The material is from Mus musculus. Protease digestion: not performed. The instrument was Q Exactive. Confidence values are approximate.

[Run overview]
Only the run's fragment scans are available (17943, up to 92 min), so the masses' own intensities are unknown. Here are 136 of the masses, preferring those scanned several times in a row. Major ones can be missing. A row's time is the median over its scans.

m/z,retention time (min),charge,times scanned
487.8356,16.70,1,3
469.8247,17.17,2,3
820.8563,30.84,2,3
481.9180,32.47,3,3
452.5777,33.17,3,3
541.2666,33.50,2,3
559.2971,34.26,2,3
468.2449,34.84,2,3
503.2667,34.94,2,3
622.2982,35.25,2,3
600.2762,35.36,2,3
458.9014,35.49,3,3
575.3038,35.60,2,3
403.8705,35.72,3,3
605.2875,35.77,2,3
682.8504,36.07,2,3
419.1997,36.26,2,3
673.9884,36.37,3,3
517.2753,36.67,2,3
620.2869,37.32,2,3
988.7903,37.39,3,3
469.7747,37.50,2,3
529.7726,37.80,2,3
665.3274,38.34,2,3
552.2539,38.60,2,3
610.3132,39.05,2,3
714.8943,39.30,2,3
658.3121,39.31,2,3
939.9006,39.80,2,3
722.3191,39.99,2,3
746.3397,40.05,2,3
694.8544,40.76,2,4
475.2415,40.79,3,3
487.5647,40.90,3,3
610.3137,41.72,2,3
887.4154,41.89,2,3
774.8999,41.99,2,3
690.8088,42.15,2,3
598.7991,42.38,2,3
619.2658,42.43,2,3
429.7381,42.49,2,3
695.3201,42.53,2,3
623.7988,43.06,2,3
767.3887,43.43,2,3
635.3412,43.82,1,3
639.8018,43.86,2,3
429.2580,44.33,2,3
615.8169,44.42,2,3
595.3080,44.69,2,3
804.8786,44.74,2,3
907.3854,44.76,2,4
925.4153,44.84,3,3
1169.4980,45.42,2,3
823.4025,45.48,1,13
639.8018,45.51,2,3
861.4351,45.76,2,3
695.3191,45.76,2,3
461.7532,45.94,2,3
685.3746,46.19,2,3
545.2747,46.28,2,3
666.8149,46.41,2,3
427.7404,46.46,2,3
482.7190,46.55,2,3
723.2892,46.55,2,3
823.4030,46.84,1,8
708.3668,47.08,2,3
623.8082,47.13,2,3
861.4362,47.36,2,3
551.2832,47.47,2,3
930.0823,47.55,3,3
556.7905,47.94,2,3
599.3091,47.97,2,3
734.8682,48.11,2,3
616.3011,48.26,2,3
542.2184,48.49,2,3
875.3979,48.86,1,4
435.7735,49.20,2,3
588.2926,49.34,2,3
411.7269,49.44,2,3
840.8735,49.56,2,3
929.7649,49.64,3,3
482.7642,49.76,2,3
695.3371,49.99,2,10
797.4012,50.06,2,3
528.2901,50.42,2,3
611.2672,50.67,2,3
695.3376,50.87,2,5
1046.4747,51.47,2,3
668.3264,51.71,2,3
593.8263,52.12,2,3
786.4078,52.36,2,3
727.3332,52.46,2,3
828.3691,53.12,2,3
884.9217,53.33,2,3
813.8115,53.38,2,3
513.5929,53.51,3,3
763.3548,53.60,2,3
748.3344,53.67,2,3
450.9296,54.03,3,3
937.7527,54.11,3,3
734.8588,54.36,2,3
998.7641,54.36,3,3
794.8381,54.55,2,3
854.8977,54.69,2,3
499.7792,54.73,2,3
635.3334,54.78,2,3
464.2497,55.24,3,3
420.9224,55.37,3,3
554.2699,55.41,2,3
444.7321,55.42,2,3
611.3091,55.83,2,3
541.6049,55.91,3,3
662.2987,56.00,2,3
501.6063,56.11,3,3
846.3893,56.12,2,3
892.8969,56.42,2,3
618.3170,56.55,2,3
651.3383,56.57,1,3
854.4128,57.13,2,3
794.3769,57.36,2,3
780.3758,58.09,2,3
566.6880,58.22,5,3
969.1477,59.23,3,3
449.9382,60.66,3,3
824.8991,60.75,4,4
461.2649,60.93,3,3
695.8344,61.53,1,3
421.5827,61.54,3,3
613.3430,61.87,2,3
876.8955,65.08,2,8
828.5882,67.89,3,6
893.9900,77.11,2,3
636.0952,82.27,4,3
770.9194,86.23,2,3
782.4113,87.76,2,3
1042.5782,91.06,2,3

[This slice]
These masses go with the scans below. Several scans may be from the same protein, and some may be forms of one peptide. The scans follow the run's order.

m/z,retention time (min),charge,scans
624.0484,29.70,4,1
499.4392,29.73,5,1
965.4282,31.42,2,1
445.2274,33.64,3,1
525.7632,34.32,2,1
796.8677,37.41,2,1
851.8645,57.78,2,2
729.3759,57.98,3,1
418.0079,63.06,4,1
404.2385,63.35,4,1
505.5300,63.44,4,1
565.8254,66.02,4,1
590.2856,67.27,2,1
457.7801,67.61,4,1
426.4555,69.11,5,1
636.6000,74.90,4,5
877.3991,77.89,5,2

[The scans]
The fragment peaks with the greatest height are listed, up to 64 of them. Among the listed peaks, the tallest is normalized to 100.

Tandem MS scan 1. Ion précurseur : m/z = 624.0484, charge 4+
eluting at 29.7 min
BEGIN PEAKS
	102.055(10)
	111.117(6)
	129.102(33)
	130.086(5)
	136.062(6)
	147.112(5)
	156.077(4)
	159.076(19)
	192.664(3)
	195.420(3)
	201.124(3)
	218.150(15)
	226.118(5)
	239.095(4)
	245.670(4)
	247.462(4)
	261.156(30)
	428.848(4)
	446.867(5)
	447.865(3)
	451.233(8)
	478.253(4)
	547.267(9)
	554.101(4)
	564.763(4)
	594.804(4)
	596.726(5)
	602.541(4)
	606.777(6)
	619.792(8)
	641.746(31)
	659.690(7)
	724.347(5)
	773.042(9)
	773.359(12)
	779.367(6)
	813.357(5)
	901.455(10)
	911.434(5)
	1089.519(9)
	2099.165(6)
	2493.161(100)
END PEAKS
Proposed peptide: SAEEQKEMEDKVTSPEKAEEAK, probability 90%
Source protein: cAMP-regulated phosphoprotein 19 (Arpp19, P56212)
Fragment ions: 147.112 -> y1, 218.150 -> y2, 547.267 -> y5, 901.455 -> y8, 451.233 -> y8++, 594.804 -> y11++, 159.076 -> b2, 129.102 -> y1-H2O, 130.086 -> y1-NH3, 201.124 -> y2-NH3, 619.792 -> prec-NH3++++, 2493.161 -> prec, 102.055 -> immonium E

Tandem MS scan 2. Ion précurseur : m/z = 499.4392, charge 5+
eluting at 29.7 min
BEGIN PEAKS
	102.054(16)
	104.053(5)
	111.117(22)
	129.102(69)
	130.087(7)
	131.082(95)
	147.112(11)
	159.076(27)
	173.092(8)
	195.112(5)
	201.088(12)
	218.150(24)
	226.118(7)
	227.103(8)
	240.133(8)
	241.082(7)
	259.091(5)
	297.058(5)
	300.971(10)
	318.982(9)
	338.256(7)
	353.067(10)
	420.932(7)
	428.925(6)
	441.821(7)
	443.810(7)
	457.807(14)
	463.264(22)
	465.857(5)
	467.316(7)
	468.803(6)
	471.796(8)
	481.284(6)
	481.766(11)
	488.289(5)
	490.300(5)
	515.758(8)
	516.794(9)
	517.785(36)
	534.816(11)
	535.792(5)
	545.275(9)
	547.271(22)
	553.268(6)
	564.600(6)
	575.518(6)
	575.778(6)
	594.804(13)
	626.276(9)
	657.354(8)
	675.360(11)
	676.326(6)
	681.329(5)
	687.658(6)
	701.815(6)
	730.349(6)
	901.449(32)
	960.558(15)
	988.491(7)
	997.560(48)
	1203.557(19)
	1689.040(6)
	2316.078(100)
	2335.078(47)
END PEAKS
Same neutral mass as scan 1, at another charge and at about the same time. The peaks in common include scan 1's b2, y1, y2, y5, y8 and y11++.
Proposed peptide: SAEEQKEMEDKVTSPEKAEEAK, probability 99%
Source protein: cAMP-regulated phosphoprotein 19 (Arpp19, P56212)
Fragment ions: 147.112 -> y1, 218.150 -> y2, 547.271 -> y5, 675.360 -> y6, 901.449 -> y8, 988.491 -> y9, 545.275 -> y10++, 594.804 -> y11++, 564.600 -> y15+++, 2335.078 -> y20, 1203.557 -> y21++, 159.076 -> b2, 129.102 -> y1-H2O, 130.087 -> y1-NH3, 657.354 -> y6-H2O, 131.082 -> a2, 102.054 -> immonium E, 104.053 -> immonium M

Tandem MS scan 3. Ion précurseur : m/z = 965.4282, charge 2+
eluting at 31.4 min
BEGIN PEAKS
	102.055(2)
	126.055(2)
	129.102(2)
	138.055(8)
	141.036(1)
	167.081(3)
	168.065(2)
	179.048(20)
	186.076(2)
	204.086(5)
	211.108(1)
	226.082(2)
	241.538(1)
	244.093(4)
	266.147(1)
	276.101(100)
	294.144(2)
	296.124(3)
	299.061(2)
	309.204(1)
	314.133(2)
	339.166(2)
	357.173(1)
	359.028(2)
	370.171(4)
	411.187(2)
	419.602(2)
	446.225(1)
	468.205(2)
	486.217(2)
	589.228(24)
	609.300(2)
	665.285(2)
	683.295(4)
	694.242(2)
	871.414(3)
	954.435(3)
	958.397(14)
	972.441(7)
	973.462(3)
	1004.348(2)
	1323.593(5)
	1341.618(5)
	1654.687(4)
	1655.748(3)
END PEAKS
Proposed peptide: ENLEQKETPGSQPSEPC[Carbamidomethyl], probability 99%
Source protein: Microtubule-associated protein 4 (Map4, P27546)
Fragment ions: 179.048 -> y1, 276.101 -> y2, 589.228 -> y5, 958.397 -> y9, 244.093 -> b2, 357.173 -> b3, 486.217 -> b4, 871.414 -> b7, 1341.618 -> b12, 226.082 -> b2-H2O, 339.166 -> b3-H2O, 468.205 -> b4-H2O, 102.055 -> a1, 296.124 -> int PSE-H2O, 314.133 -> int PSE, 370.171 -> int PGSQ, 411.187 -> int PSEP

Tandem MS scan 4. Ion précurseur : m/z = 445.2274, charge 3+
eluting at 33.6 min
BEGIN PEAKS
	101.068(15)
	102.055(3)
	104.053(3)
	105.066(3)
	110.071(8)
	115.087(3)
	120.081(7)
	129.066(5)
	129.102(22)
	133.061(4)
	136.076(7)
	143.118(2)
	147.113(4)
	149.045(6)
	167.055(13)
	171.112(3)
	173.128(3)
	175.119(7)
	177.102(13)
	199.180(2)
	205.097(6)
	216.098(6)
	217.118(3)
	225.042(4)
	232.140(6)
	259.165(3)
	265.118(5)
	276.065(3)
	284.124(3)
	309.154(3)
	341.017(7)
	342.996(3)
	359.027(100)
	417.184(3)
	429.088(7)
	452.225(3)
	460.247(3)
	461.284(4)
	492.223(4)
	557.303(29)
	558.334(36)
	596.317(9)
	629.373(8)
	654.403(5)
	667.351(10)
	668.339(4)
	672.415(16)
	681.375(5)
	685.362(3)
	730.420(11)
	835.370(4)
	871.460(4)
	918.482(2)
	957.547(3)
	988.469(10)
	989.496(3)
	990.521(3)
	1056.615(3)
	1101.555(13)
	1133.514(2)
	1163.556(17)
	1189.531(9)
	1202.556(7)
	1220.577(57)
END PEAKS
Proposed peptide: LGSSVSSSAGQTPR, probability 35%; alternatively something unlisted, probability 65%
Source protein: Rab11 family-interacting protein 4 (Rab11fip4, Q8BQP8), if the peptide is right
Fragment ions: 175.119 -> y1, 989.496 -> y10, 1163.556 -> y12, 1220.577 -> y13, 171.112 -> b2, 1202.556 -> y13-H2O, 143.118 -> a2

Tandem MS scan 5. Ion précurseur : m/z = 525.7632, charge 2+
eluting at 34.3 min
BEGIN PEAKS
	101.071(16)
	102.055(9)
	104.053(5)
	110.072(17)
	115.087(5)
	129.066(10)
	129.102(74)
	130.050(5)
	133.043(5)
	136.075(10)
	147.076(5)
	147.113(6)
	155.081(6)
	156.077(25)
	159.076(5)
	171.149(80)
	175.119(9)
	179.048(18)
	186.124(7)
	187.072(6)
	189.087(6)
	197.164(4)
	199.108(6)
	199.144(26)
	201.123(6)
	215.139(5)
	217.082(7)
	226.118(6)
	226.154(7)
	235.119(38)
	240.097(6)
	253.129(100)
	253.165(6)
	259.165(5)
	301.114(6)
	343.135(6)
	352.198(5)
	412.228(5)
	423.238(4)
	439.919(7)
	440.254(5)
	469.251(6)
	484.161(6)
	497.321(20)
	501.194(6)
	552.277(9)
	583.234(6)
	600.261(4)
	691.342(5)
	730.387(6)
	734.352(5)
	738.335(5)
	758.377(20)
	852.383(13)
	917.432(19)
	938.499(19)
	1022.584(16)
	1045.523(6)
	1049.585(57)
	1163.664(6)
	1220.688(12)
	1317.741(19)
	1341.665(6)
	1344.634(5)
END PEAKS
Proposed peptide: VVNGEEAVPH, probability 99%
Source protein: Chymotrypsin-like elastase family member 3B (Cela3b, Q9CQ52)
Fragment ions: 156.077 -> y1, 253.129 -> y2, 352.198 -> y3, 423.238 -> y4, 552.277 -> y5, 738.335 -> y7, 852.383 -> y8, 199.144 -> b2, 235.119 -> y2-H2O, 171.149 -> a2, 301.114 -> int NGE, 102.055 -> immonium E, 110.072 -> immonium H

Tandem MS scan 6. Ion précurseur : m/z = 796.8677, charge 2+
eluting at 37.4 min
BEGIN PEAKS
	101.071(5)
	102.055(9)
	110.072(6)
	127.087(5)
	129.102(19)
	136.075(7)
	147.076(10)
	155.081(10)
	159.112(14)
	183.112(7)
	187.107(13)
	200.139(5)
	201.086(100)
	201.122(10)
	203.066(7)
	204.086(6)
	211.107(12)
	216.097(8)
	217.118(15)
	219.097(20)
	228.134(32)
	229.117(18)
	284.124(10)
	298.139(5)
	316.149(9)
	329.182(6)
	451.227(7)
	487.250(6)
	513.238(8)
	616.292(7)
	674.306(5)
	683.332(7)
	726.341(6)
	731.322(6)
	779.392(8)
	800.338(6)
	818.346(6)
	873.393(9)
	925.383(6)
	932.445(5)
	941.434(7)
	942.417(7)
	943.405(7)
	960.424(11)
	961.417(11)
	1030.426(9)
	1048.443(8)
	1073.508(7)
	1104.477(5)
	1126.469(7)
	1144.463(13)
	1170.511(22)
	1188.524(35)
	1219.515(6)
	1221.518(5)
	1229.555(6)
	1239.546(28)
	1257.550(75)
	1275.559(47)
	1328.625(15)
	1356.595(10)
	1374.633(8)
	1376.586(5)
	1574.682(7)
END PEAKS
Proposed peptide: LNTEDKGDSLDSVEA, probability 99%
Source protein: Spectrin alpha chain, non-erythrocytic 1 (Sptan1, P16546)
Fragment ions: 219.097 -> y2, 228.134 -> b2, 329.182 -> b3, 873.393 -> b8, 960.424 -> b9, 1073.508 -> b10, 1188.524 -> b11, 1275.559 -> b12, 1374.633 -> b13, 201.086 -> y2-H2O, 731.322 -> y14-H2O++, 211.107 -> b2-NH3, 683.332 -> b6-H2O, 942.417 -> b9-H2O, 943.405 -> b9-NH3, 1257.550 -> b12-H2O, 200.139 -> a2, 159.112 -> int SV-CO, 183.112 -> int SL-H2O, 187.107 -> int SV, 201.122 -> int SL, 203.066 -> int DS, 216.097 -> int NT, 229.117 -> int LD, 298.139 -> int DSL-H2O, 316.149 -> int DSL, 102.055 -> immonium E

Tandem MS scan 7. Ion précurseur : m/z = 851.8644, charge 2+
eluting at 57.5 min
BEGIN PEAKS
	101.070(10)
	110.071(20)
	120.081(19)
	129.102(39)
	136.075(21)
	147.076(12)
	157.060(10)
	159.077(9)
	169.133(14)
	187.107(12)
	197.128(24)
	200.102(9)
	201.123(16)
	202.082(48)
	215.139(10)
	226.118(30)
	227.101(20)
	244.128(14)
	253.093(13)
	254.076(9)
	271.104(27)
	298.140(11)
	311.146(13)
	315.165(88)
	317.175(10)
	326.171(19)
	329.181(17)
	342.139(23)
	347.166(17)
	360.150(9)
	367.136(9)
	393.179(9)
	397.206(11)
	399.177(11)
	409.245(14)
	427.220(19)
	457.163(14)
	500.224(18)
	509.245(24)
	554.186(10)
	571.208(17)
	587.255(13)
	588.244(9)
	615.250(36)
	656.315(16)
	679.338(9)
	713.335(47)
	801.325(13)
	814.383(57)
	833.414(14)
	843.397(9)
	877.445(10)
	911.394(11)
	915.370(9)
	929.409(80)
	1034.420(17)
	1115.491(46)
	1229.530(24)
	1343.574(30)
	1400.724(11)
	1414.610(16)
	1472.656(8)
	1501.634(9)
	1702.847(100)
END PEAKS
Proposed peptide: NSSANNWDTGFGHPQA, probability 99%
Source protein: Sorting nexin-9 (Snx9, Q91VH2)
Fragment ions: 315.165 -> y3, 509.245 -> y5, 656.315 -> y6, 713.335 -> y7, 814.383 -> y8, 929.409 -> y9, 1115.491 -> y10, 1229.530 -> y11, 1343.574 -> y12, 1414.610 -> y13, 1501.634 -> y14, 202.082 -> b2, 360.150 -> b4, 200.102 -> y2-H2O, 298.140 -> y3-NH3, 399.177 -> y8-NH3++, 911.394 -> y9-H2O, 271.104 -> b3-H2O, 342.139 -> b4-H2O, 457.163 -> b5-NH3, 571.208 -> b6-NH3, 159.077 -> int SA, 226.118 -> int PQ, 101.070 -> immonium Q, 110.071 -> immonium H, 120.081 -> immonium F

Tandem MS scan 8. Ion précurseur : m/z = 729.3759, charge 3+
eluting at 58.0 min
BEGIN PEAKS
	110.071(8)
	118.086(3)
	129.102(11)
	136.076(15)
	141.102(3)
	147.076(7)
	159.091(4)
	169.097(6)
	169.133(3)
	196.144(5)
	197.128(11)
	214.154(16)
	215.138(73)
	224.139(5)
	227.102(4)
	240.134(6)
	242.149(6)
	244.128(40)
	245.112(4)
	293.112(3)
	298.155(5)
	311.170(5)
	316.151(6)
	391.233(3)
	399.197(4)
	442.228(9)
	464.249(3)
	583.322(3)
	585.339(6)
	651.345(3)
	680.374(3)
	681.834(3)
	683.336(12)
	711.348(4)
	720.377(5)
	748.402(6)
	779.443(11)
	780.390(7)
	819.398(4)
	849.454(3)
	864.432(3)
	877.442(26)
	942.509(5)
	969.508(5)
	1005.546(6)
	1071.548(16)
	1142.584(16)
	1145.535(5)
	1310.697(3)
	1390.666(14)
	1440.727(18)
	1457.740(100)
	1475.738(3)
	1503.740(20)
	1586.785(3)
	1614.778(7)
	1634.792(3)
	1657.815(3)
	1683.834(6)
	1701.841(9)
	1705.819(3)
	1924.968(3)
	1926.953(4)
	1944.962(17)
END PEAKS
Proposed peptide: QLPAAAPDKTEVTGDHIPTPQ, probability 90%
Source protein: cAMP-regulated phosphoprotein 19 (Arpp19, P56212)
Fragment ions: 147.076 -> y1, 244.128 -> y2, 442.228 -> y4, 1634.792 -> y15, 1705.819 -> y16, 1944.962 -> y19, 242.149 -> b2, 227.102 -> y2-NH3, 1926.953 -> y19-H2O, 224.139 -> b2-H2O, 464.249 -> b5-NH3, 1614.778 -> b16-NH3, 1924.968 -> b19-H2O, 214.154 -> a2, 240.134 -> int PAA, 311.170 -> int PAAA, 110.071 -> immonium H

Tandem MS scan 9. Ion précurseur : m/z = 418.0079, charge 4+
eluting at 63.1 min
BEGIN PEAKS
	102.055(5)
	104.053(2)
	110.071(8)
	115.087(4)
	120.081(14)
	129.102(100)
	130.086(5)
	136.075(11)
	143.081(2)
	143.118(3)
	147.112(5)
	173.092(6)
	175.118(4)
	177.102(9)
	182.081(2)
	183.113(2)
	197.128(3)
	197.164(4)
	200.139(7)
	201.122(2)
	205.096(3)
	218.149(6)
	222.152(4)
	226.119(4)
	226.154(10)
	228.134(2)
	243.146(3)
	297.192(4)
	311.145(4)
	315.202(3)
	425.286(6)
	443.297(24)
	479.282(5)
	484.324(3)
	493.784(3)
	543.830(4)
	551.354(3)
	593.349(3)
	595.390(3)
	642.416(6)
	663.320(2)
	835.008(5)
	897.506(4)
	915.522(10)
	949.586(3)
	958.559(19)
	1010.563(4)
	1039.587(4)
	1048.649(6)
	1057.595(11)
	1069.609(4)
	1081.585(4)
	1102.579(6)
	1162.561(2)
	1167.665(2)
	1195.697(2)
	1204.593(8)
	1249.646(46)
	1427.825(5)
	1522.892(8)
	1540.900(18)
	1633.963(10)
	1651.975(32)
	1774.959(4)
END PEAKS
Proposed peptide: KLNKKAASGEAKPKAK, probability 99%
Source protein: Histone H1.4 (H1-4, P43274) (or a close relative)
Fragment ions: 147.112 -> y1, 218.149 -> y2, 443.297 -> y4, 222.152 -> y4++, 915.522 -> y9, 493.784 -> y10++, 1057.595 -> y11, 593.349 -> y12++, 1427.825 -> y14, 1540.900 -> y15, 484.324 -> b4, 1522.892 -> b15, 129.102 -> y1-H2O, 130.086 -> y1-NH3, 200.139 -> y2-H2O, 201.122 -> y2-NH3, 425.286 -> y4-H2O, 897.506 -> y9-H2O, 1039.587 -> y11-H2O, 595.390 -> b5-NH3, 1010.563 -> b10-NH3, 1081.585 -> b11-NH3, 835.008 -> prec++, 297.192 -> int AKP, 102.055 -> immonium E

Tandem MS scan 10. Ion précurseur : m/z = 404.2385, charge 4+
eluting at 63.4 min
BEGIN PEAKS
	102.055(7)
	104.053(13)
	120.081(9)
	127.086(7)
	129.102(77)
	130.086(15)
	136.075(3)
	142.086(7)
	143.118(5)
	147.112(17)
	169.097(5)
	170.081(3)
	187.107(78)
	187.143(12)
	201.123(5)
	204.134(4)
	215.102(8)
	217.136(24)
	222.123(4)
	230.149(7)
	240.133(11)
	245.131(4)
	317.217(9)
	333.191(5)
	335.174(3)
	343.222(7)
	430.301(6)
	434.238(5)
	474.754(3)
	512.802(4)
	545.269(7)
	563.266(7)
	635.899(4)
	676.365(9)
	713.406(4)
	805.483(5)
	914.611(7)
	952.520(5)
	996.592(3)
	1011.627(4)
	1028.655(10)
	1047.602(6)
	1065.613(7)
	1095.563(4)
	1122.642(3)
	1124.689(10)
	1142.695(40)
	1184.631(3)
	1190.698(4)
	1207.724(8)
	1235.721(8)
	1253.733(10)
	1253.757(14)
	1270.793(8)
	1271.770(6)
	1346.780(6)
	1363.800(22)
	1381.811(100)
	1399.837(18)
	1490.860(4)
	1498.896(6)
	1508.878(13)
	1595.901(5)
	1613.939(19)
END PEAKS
Proposed peptide: DVEKNNSRIKLGLK, probability 99%
Source protein: Histone H1.4 (H1-4, P43274) (or a close relative)
Fragment ions: 147.112 -> y1, 317.217 -> y3, 430.301 -> y4, 914.611 -> y8, 1028.655 -> y9, 1142.695 -> y10, 1270.793 -> y11, 635.899 -> y11++, 1399.837 -> y12, 1498.896 -> y13, 215.102 -> b2, 1184.631 -> b10, 129.102 -> y1-H2O, 130.086 -> y1-NH3, 1011.627 -> y9-NH3, 1124.689 -> y10-H2O, 1253.757 -> y11-NH3, 1381.811 -> y12-H2O, 187.107 -> a2, 1613.939 -> prec, 102.055 -> immonium E

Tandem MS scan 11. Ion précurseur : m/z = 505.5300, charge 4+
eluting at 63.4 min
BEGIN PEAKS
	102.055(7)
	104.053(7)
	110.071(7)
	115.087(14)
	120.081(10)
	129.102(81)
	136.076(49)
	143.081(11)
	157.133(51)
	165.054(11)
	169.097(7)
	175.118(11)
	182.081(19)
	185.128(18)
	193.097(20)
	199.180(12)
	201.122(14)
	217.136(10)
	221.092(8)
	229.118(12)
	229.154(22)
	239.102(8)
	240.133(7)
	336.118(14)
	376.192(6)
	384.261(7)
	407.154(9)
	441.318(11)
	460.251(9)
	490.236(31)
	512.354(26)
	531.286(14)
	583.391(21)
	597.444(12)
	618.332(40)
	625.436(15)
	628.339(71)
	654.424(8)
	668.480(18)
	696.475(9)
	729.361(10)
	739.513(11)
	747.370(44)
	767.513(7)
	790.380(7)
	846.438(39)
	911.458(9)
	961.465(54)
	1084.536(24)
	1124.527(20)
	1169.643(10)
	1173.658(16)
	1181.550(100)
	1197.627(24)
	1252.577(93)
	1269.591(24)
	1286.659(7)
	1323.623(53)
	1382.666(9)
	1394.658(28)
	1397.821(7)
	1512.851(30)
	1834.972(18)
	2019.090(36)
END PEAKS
Proposed peptide: ALKKALAAAGYDVEKNNSR, probability 99%
Source protein: Histone H1.4 (H1-4, P43274) (or a close relative)
Fragment ions: 175.118 -> y1, 376.192 -> y3, 490.236 -> y4, 618.332 -> y5, 747.370 -> y6, 846.438 -> y7, 961.465 -> y8, 1124.527 -> y9, 1181.550 -> y10, 1252.577 -> y11, 1323.623 -> y12, 1394.658 -> y13, 1834.972 -> y17, 185.128 -> b2, 441.318 -> b4, 512.354 -> b5, 625.436 -> b6, 696.475 -> b7, 767.513 -> b8, 384.261 -> b8++, 1173.658 -> b12, 729.361 -> y6-H2O, 157.133 -> a2, 597.444 -> a6, 668.480 -> a7, 739.513 -> a8, 2019.090 -> prec, 115.087 -> int AA-CO, 143.081 -> int AA, 193.097 -> int GY-CO, 201.122 -> int VE-CO, 221.092 -> int GY, 229.118 -> int VE, 336.118 -> int GYD, 407.154 -> int AGYD, 102.055 -> immonium E, 136.076 -> immonium Y
Looks chimeric with: ASKPMKPAASDLPVPAEGVR, charge 4, m/z 506.03; its peaks: 460.251 -> y4, 531.286 -> y5, 628.339 -> y6, 1084.536 -> b11, 1197.627 -> b12

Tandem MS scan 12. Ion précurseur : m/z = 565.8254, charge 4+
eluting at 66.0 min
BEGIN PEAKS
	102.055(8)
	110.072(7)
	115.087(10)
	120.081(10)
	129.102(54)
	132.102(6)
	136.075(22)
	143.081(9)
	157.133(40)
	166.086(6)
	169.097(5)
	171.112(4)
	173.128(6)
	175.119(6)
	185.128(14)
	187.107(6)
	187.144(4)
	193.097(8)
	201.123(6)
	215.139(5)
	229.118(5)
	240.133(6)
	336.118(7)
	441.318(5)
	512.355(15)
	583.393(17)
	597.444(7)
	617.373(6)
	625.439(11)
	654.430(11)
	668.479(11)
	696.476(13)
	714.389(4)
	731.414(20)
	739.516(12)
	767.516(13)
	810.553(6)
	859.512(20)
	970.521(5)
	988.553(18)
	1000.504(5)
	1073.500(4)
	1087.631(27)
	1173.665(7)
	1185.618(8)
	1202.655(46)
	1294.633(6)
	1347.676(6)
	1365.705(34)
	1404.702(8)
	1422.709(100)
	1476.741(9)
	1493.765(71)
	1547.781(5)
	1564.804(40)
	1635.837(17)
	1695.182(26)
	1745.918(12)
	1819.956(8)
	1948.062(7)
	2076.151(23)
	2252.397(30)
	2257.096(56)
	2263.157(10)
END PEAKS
Against scan 11, this peptide measures about 241.18 Da heavier. The peaks in common include scan 11's b2, b4, b5, b6, b7, b8 and b12. Moved by the same mass: that scan's y3 to 617.373 (y5 here), y4 to 731.414 (y6 here), y5 to 859.512 (y7 here), y6 to 988.553 (y8 here), y7 to 1087.631 (y9 here).
Proposed peptide: ALKKALAAAGYDVEKNNSRIK, probability 99%
Source protein: Histone H1.4 (H1-4, P43274) (or a close relative)
Fragment ions: 617.373 -> y5, 731.414 -> y6, 859.512 -> y7, 988.553 -> y8, 1087.631 -> y9, 1202.655 -> y10, 1365.705 -> y11, 1493.765 -> y13, 1564.804 -> y14, 1635.837 -> y15, 1819.956 -> y17, 1948.062 -> y18, 2076.151 -> y19, 185.128 -> b2, 441.318 -> b4, 512.355 -> b5, 625.439 -> b6, 696.476 -> b7, 767.516 -> b8, 1173.665 -> b12, 129.102 -> y1-H2O, 714.389 -> y6-NH3, 1185.618 -> y10-NH3, 1476.741 -> y13-NH3, 1547.781 -> y14-NH3, 157.133 -> a2, 597.444 -> a6, 668.479 -> a7, 739.516 -> a8, 115.087 -> int AA-CO, 143.081 -> int AA, 201.123 -> int VE-CO, 229.118 -> int VE, 336.118 -> int GYD, 102.055 -> immonium E, 136.075 -> immonium Y

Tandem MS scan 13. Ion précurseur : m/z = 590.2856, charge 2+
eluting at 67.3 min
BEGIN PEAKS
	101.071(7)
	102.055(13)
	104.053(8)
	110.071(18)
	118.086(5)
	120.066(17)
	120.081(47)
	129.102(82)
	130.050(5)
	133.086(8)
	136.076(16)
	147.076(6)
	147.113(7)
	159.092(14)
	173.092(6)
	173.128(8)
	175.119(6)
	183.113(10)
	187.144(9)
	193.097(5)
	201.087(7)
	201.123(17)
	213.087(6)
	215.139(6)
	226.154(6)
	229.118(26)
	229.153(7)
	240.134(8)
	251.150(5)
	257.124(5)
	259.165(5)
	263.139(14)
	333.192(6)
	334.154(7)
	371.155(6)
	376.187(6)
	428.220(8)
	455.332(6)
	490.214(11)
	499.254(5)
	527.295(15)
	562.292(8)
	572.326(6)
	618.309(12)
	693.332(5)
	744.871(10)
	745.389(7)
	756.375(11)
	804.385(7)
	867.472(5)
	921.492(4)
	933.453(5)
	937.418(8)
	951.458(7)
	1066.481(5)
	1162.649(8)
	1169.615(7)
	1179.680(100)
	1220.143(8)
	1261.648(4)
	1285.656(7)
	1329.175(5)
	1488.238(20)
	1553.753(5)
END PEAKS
Proposed peptide: IDFWKPDSAT, probability 98%
Source protein: Carboxypeptidase B (Cpb1, B2RS76)
Fragment ions: 120.066 -> y1, 490.214 -> y5, 618.309 -> y6, 804.385 -> y7, 951.458 -> y8, 1066.481 -> y9, 229.118 -> b2, 376.187 -> b3, 102.055 -> y1-H2O, 173.092 -> y2-H2O, 933.453 -> y8-H2O, 201.123 -> a2, 371.155 -> int PDSA, 120.081 -> immonium F, 159.092 -> immonium W

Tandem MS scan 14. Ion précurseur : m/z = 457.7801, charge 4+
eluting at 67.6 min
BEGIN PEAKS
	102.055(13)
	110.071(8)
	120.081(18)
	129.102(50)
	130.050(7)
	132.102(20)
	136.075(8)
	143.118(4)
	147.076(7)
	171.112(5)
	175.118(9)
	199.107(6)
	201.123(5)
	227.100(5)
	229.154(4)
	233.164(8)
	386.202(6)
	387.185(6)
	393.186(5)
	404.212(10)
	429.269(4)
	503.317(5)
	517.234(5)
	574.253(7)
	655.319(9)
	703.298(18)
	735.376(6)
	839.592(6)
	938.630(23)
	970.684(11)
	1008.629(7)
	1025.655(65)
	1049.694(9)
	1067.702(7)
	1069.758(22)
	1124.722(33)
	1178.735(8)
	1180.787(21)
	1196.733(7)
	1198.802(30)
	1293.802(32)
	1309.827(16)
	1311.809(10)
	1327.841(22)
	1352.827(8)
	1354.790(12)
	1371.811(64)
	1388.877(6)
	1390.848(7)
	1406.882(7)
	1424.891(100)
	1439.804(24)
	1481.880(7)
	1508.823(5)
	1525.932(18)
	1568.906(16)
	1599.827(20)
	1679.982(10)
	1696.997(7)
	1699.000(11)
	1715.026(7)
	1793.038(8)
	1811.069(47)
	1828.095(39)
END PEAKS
Proposed peptide: KSSTPEEVKKRKKAVL, probability 90%
Source protein: Cofilin-1 (Cfl1, P18760)
Fragment ions: 132.102 -> y1, 970.684 -> y8, 1069.758 -> y9, 1198.802 -> y10, 1327.841 -> y11, 1424.891 -> y12, 1525.932 -> y13, 404.212 -> b4, 1696.997 -> b15, 1180.787 -> y10-H2O, 1309.827 -> y11-H2O, 1406.882 -> y12-H2O, 199.107 -> b2-NH3, 386.202 -> b4-H2O, 387.185 -> b4-NH3, 1679.982 -> b15-NH3, 1828.095 -> prec, 102.055 -> immonium E

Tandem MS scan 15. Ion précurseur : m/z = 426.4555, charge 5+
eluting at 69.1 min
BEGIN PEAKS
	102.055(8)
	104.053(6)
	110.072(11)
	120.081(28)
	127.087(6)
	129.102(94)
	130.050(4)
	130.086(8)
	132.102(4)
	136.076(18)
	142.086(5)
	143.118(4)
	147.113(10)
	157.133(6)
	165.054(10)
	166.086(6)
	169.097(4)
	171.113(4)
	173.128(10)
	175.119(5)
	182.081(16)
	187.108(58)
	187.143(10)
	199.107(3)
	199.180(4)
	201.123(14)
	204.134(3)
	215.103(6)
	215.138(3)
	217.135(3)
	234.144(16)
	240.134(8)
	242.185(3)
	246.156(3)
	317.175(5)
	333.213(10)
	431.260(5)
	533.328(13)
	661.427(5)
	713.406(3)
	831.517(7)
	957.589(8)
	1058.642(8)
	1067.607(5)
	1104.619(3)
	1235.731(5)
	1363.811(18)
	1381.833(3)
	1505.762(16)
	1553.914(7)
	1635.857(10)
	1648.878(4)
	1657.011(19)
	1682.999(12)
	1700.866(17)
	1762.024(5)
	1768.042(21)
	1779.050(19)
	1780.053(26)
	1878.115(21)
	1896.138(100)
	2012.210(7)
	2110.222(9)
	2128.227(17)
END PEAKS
Relative to scan 10, the neutral mass is about 514.32 Da heavier. Recurring here: scan 10's b2 and y1. Moved by the same mass: scan 10's y3 to 831.517 (y8 here), y10 to 1657.011 (y15 here).
Proposed peptide: DVEKNNSRIKLGLKSLVSK, probability 90%
Source protein: Histone H1.4 (H1-4, P43274) (or a close relative)
Fragment ions: 147.113 -> y1, 234.144 -> y2, 333.213 -> y3, 533.328 -> y5, 661.427 -> y6, 831.517 -> y8, 1657.011 -> y15, 957.589 -> y17++, 215.103 -> b2, 129.102 -> y1-H2O, 130.086 -> y1-NH3, 215.138 -> y4-NH3++, 1896.138 -> y17-H2O, 187.108 -> a2, 102.055 -> immonium E

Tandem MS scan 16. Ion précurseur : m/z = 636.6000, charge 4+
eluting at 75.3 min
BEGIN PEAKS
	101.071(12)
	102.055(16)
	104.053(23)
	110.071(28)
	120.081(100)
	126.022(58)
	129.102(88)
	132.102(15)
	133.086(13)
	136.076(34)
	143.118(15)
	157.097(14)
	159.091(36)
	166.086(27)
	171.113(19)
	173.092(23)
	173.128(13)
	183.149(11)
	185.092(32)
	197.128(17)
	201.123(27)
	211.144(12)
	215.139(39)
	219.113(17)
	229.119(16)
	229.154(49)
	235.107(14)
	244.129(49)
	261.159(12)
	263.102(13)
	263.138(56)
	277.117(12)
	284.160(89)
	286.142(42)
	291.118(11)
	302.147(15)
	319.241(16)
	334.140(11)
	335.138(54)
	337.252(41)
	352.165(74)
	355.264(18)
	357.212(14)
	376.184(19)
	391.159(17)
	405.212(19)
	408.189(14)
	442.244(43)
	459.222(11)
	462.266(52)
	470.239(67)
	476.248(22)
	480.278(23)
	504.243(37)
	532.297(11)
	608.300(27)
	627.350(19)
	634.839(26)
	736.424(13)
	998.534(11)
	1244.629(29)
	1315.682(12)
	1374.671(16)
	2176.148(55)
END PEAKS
Proposed peptide: unidentified

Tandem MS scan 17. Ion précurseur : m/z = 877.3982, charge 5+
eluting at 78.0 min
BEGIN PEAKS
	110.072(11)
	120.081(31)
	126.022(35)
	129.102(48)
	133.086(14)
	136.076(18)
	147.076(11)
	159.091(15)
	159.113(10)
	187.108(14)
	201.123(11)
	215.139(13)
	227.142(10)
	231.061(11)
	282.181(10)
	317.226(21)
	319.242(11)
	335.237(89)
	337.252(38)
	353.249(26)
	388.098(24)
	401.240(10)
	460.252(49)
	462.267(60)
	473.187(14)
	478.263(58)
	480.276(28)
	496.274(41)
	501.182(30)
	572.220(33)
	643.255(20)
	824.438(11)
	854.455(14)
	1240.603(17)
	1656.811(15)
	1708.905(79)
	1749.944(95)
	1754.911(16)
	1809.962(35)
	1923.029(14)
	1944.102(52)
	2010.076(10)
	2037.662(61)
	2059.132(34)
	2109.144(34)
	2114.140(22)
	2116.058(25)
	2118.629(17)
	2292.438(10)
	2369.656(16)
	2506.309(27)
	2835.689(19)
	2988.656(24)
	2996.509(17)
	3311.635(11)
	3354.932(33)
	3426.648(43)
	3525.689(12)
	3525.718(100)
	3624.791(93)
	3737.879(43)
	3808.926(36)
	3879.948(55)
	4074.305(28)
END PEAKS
Proposed peptide: no reliable match

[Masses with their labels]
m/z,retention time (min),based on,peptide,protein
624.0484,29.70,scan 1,SAEEQKEMEDKVTSPEKAEEAK,Arpp19
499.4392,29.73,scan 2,SAEEQKEMEDKVTSPEKAEEAK,Arpp19
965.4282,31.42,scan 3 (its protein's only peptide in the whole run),ENLEQKETPGSQPSEPC[Carbamidomethyl],Map4 (rests on one peptide)
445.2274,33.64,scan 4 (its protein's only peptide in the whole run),LGSSVSSSAGQTPR (only a guess),"Rab11fip4, if the peptide is right (rests on one peptide)"
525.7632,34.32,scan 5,VVNGEEAVPH,Cela3b
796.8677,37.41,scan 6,LNTEDKGDSLDSVEA,Sptan1
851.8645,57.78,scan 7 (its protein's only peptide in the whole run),NSSANNWDTGFGHPQA,Snx9 (rests on one peptide)
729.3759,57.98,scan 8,QLPAAAPDKTEVTGDHIPTPQ,Arpp19
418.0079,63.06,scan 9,KLNKKAASGEAKPKAK,H1-4 (or a close relative)
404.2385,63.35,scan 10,DVEKNNSRIKLGLK,H1-4 (or a close relative)
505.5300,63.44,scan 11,ALKKALAAAGYDVEKNNSR,H1-4 (or a close relative)
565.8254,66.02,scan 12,ALKKALAAAGYDVEKNNSRIK,H1-4 (or a close relative)
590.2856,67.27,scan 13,IDFWKPDSAT,Cpb1
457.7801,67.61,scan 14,KSSTPEEVKKRKKAVL,Cfl1
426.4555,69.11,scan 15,DVEKNNSRIKLGLKSLVSK,H1-4 (or a close relative)
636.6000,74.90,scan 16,unknown,-
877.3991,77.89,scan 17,unknown,-

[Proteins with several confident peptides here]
- Scans 1, 2 and 8: 2 peptides of cAMP-regulated phosphoprotein 19 (Arpp19, P56212). These scans cover residues 10-31 and 76-96 of its 112 residues.
- Scans 9, 10, 11, 12 and 15: 5 peptides of Histone H1.4 (H1-4, P43274). These scans cover residues 61-90 and 106-121 of its 219 residues. Each could also come from a close relative.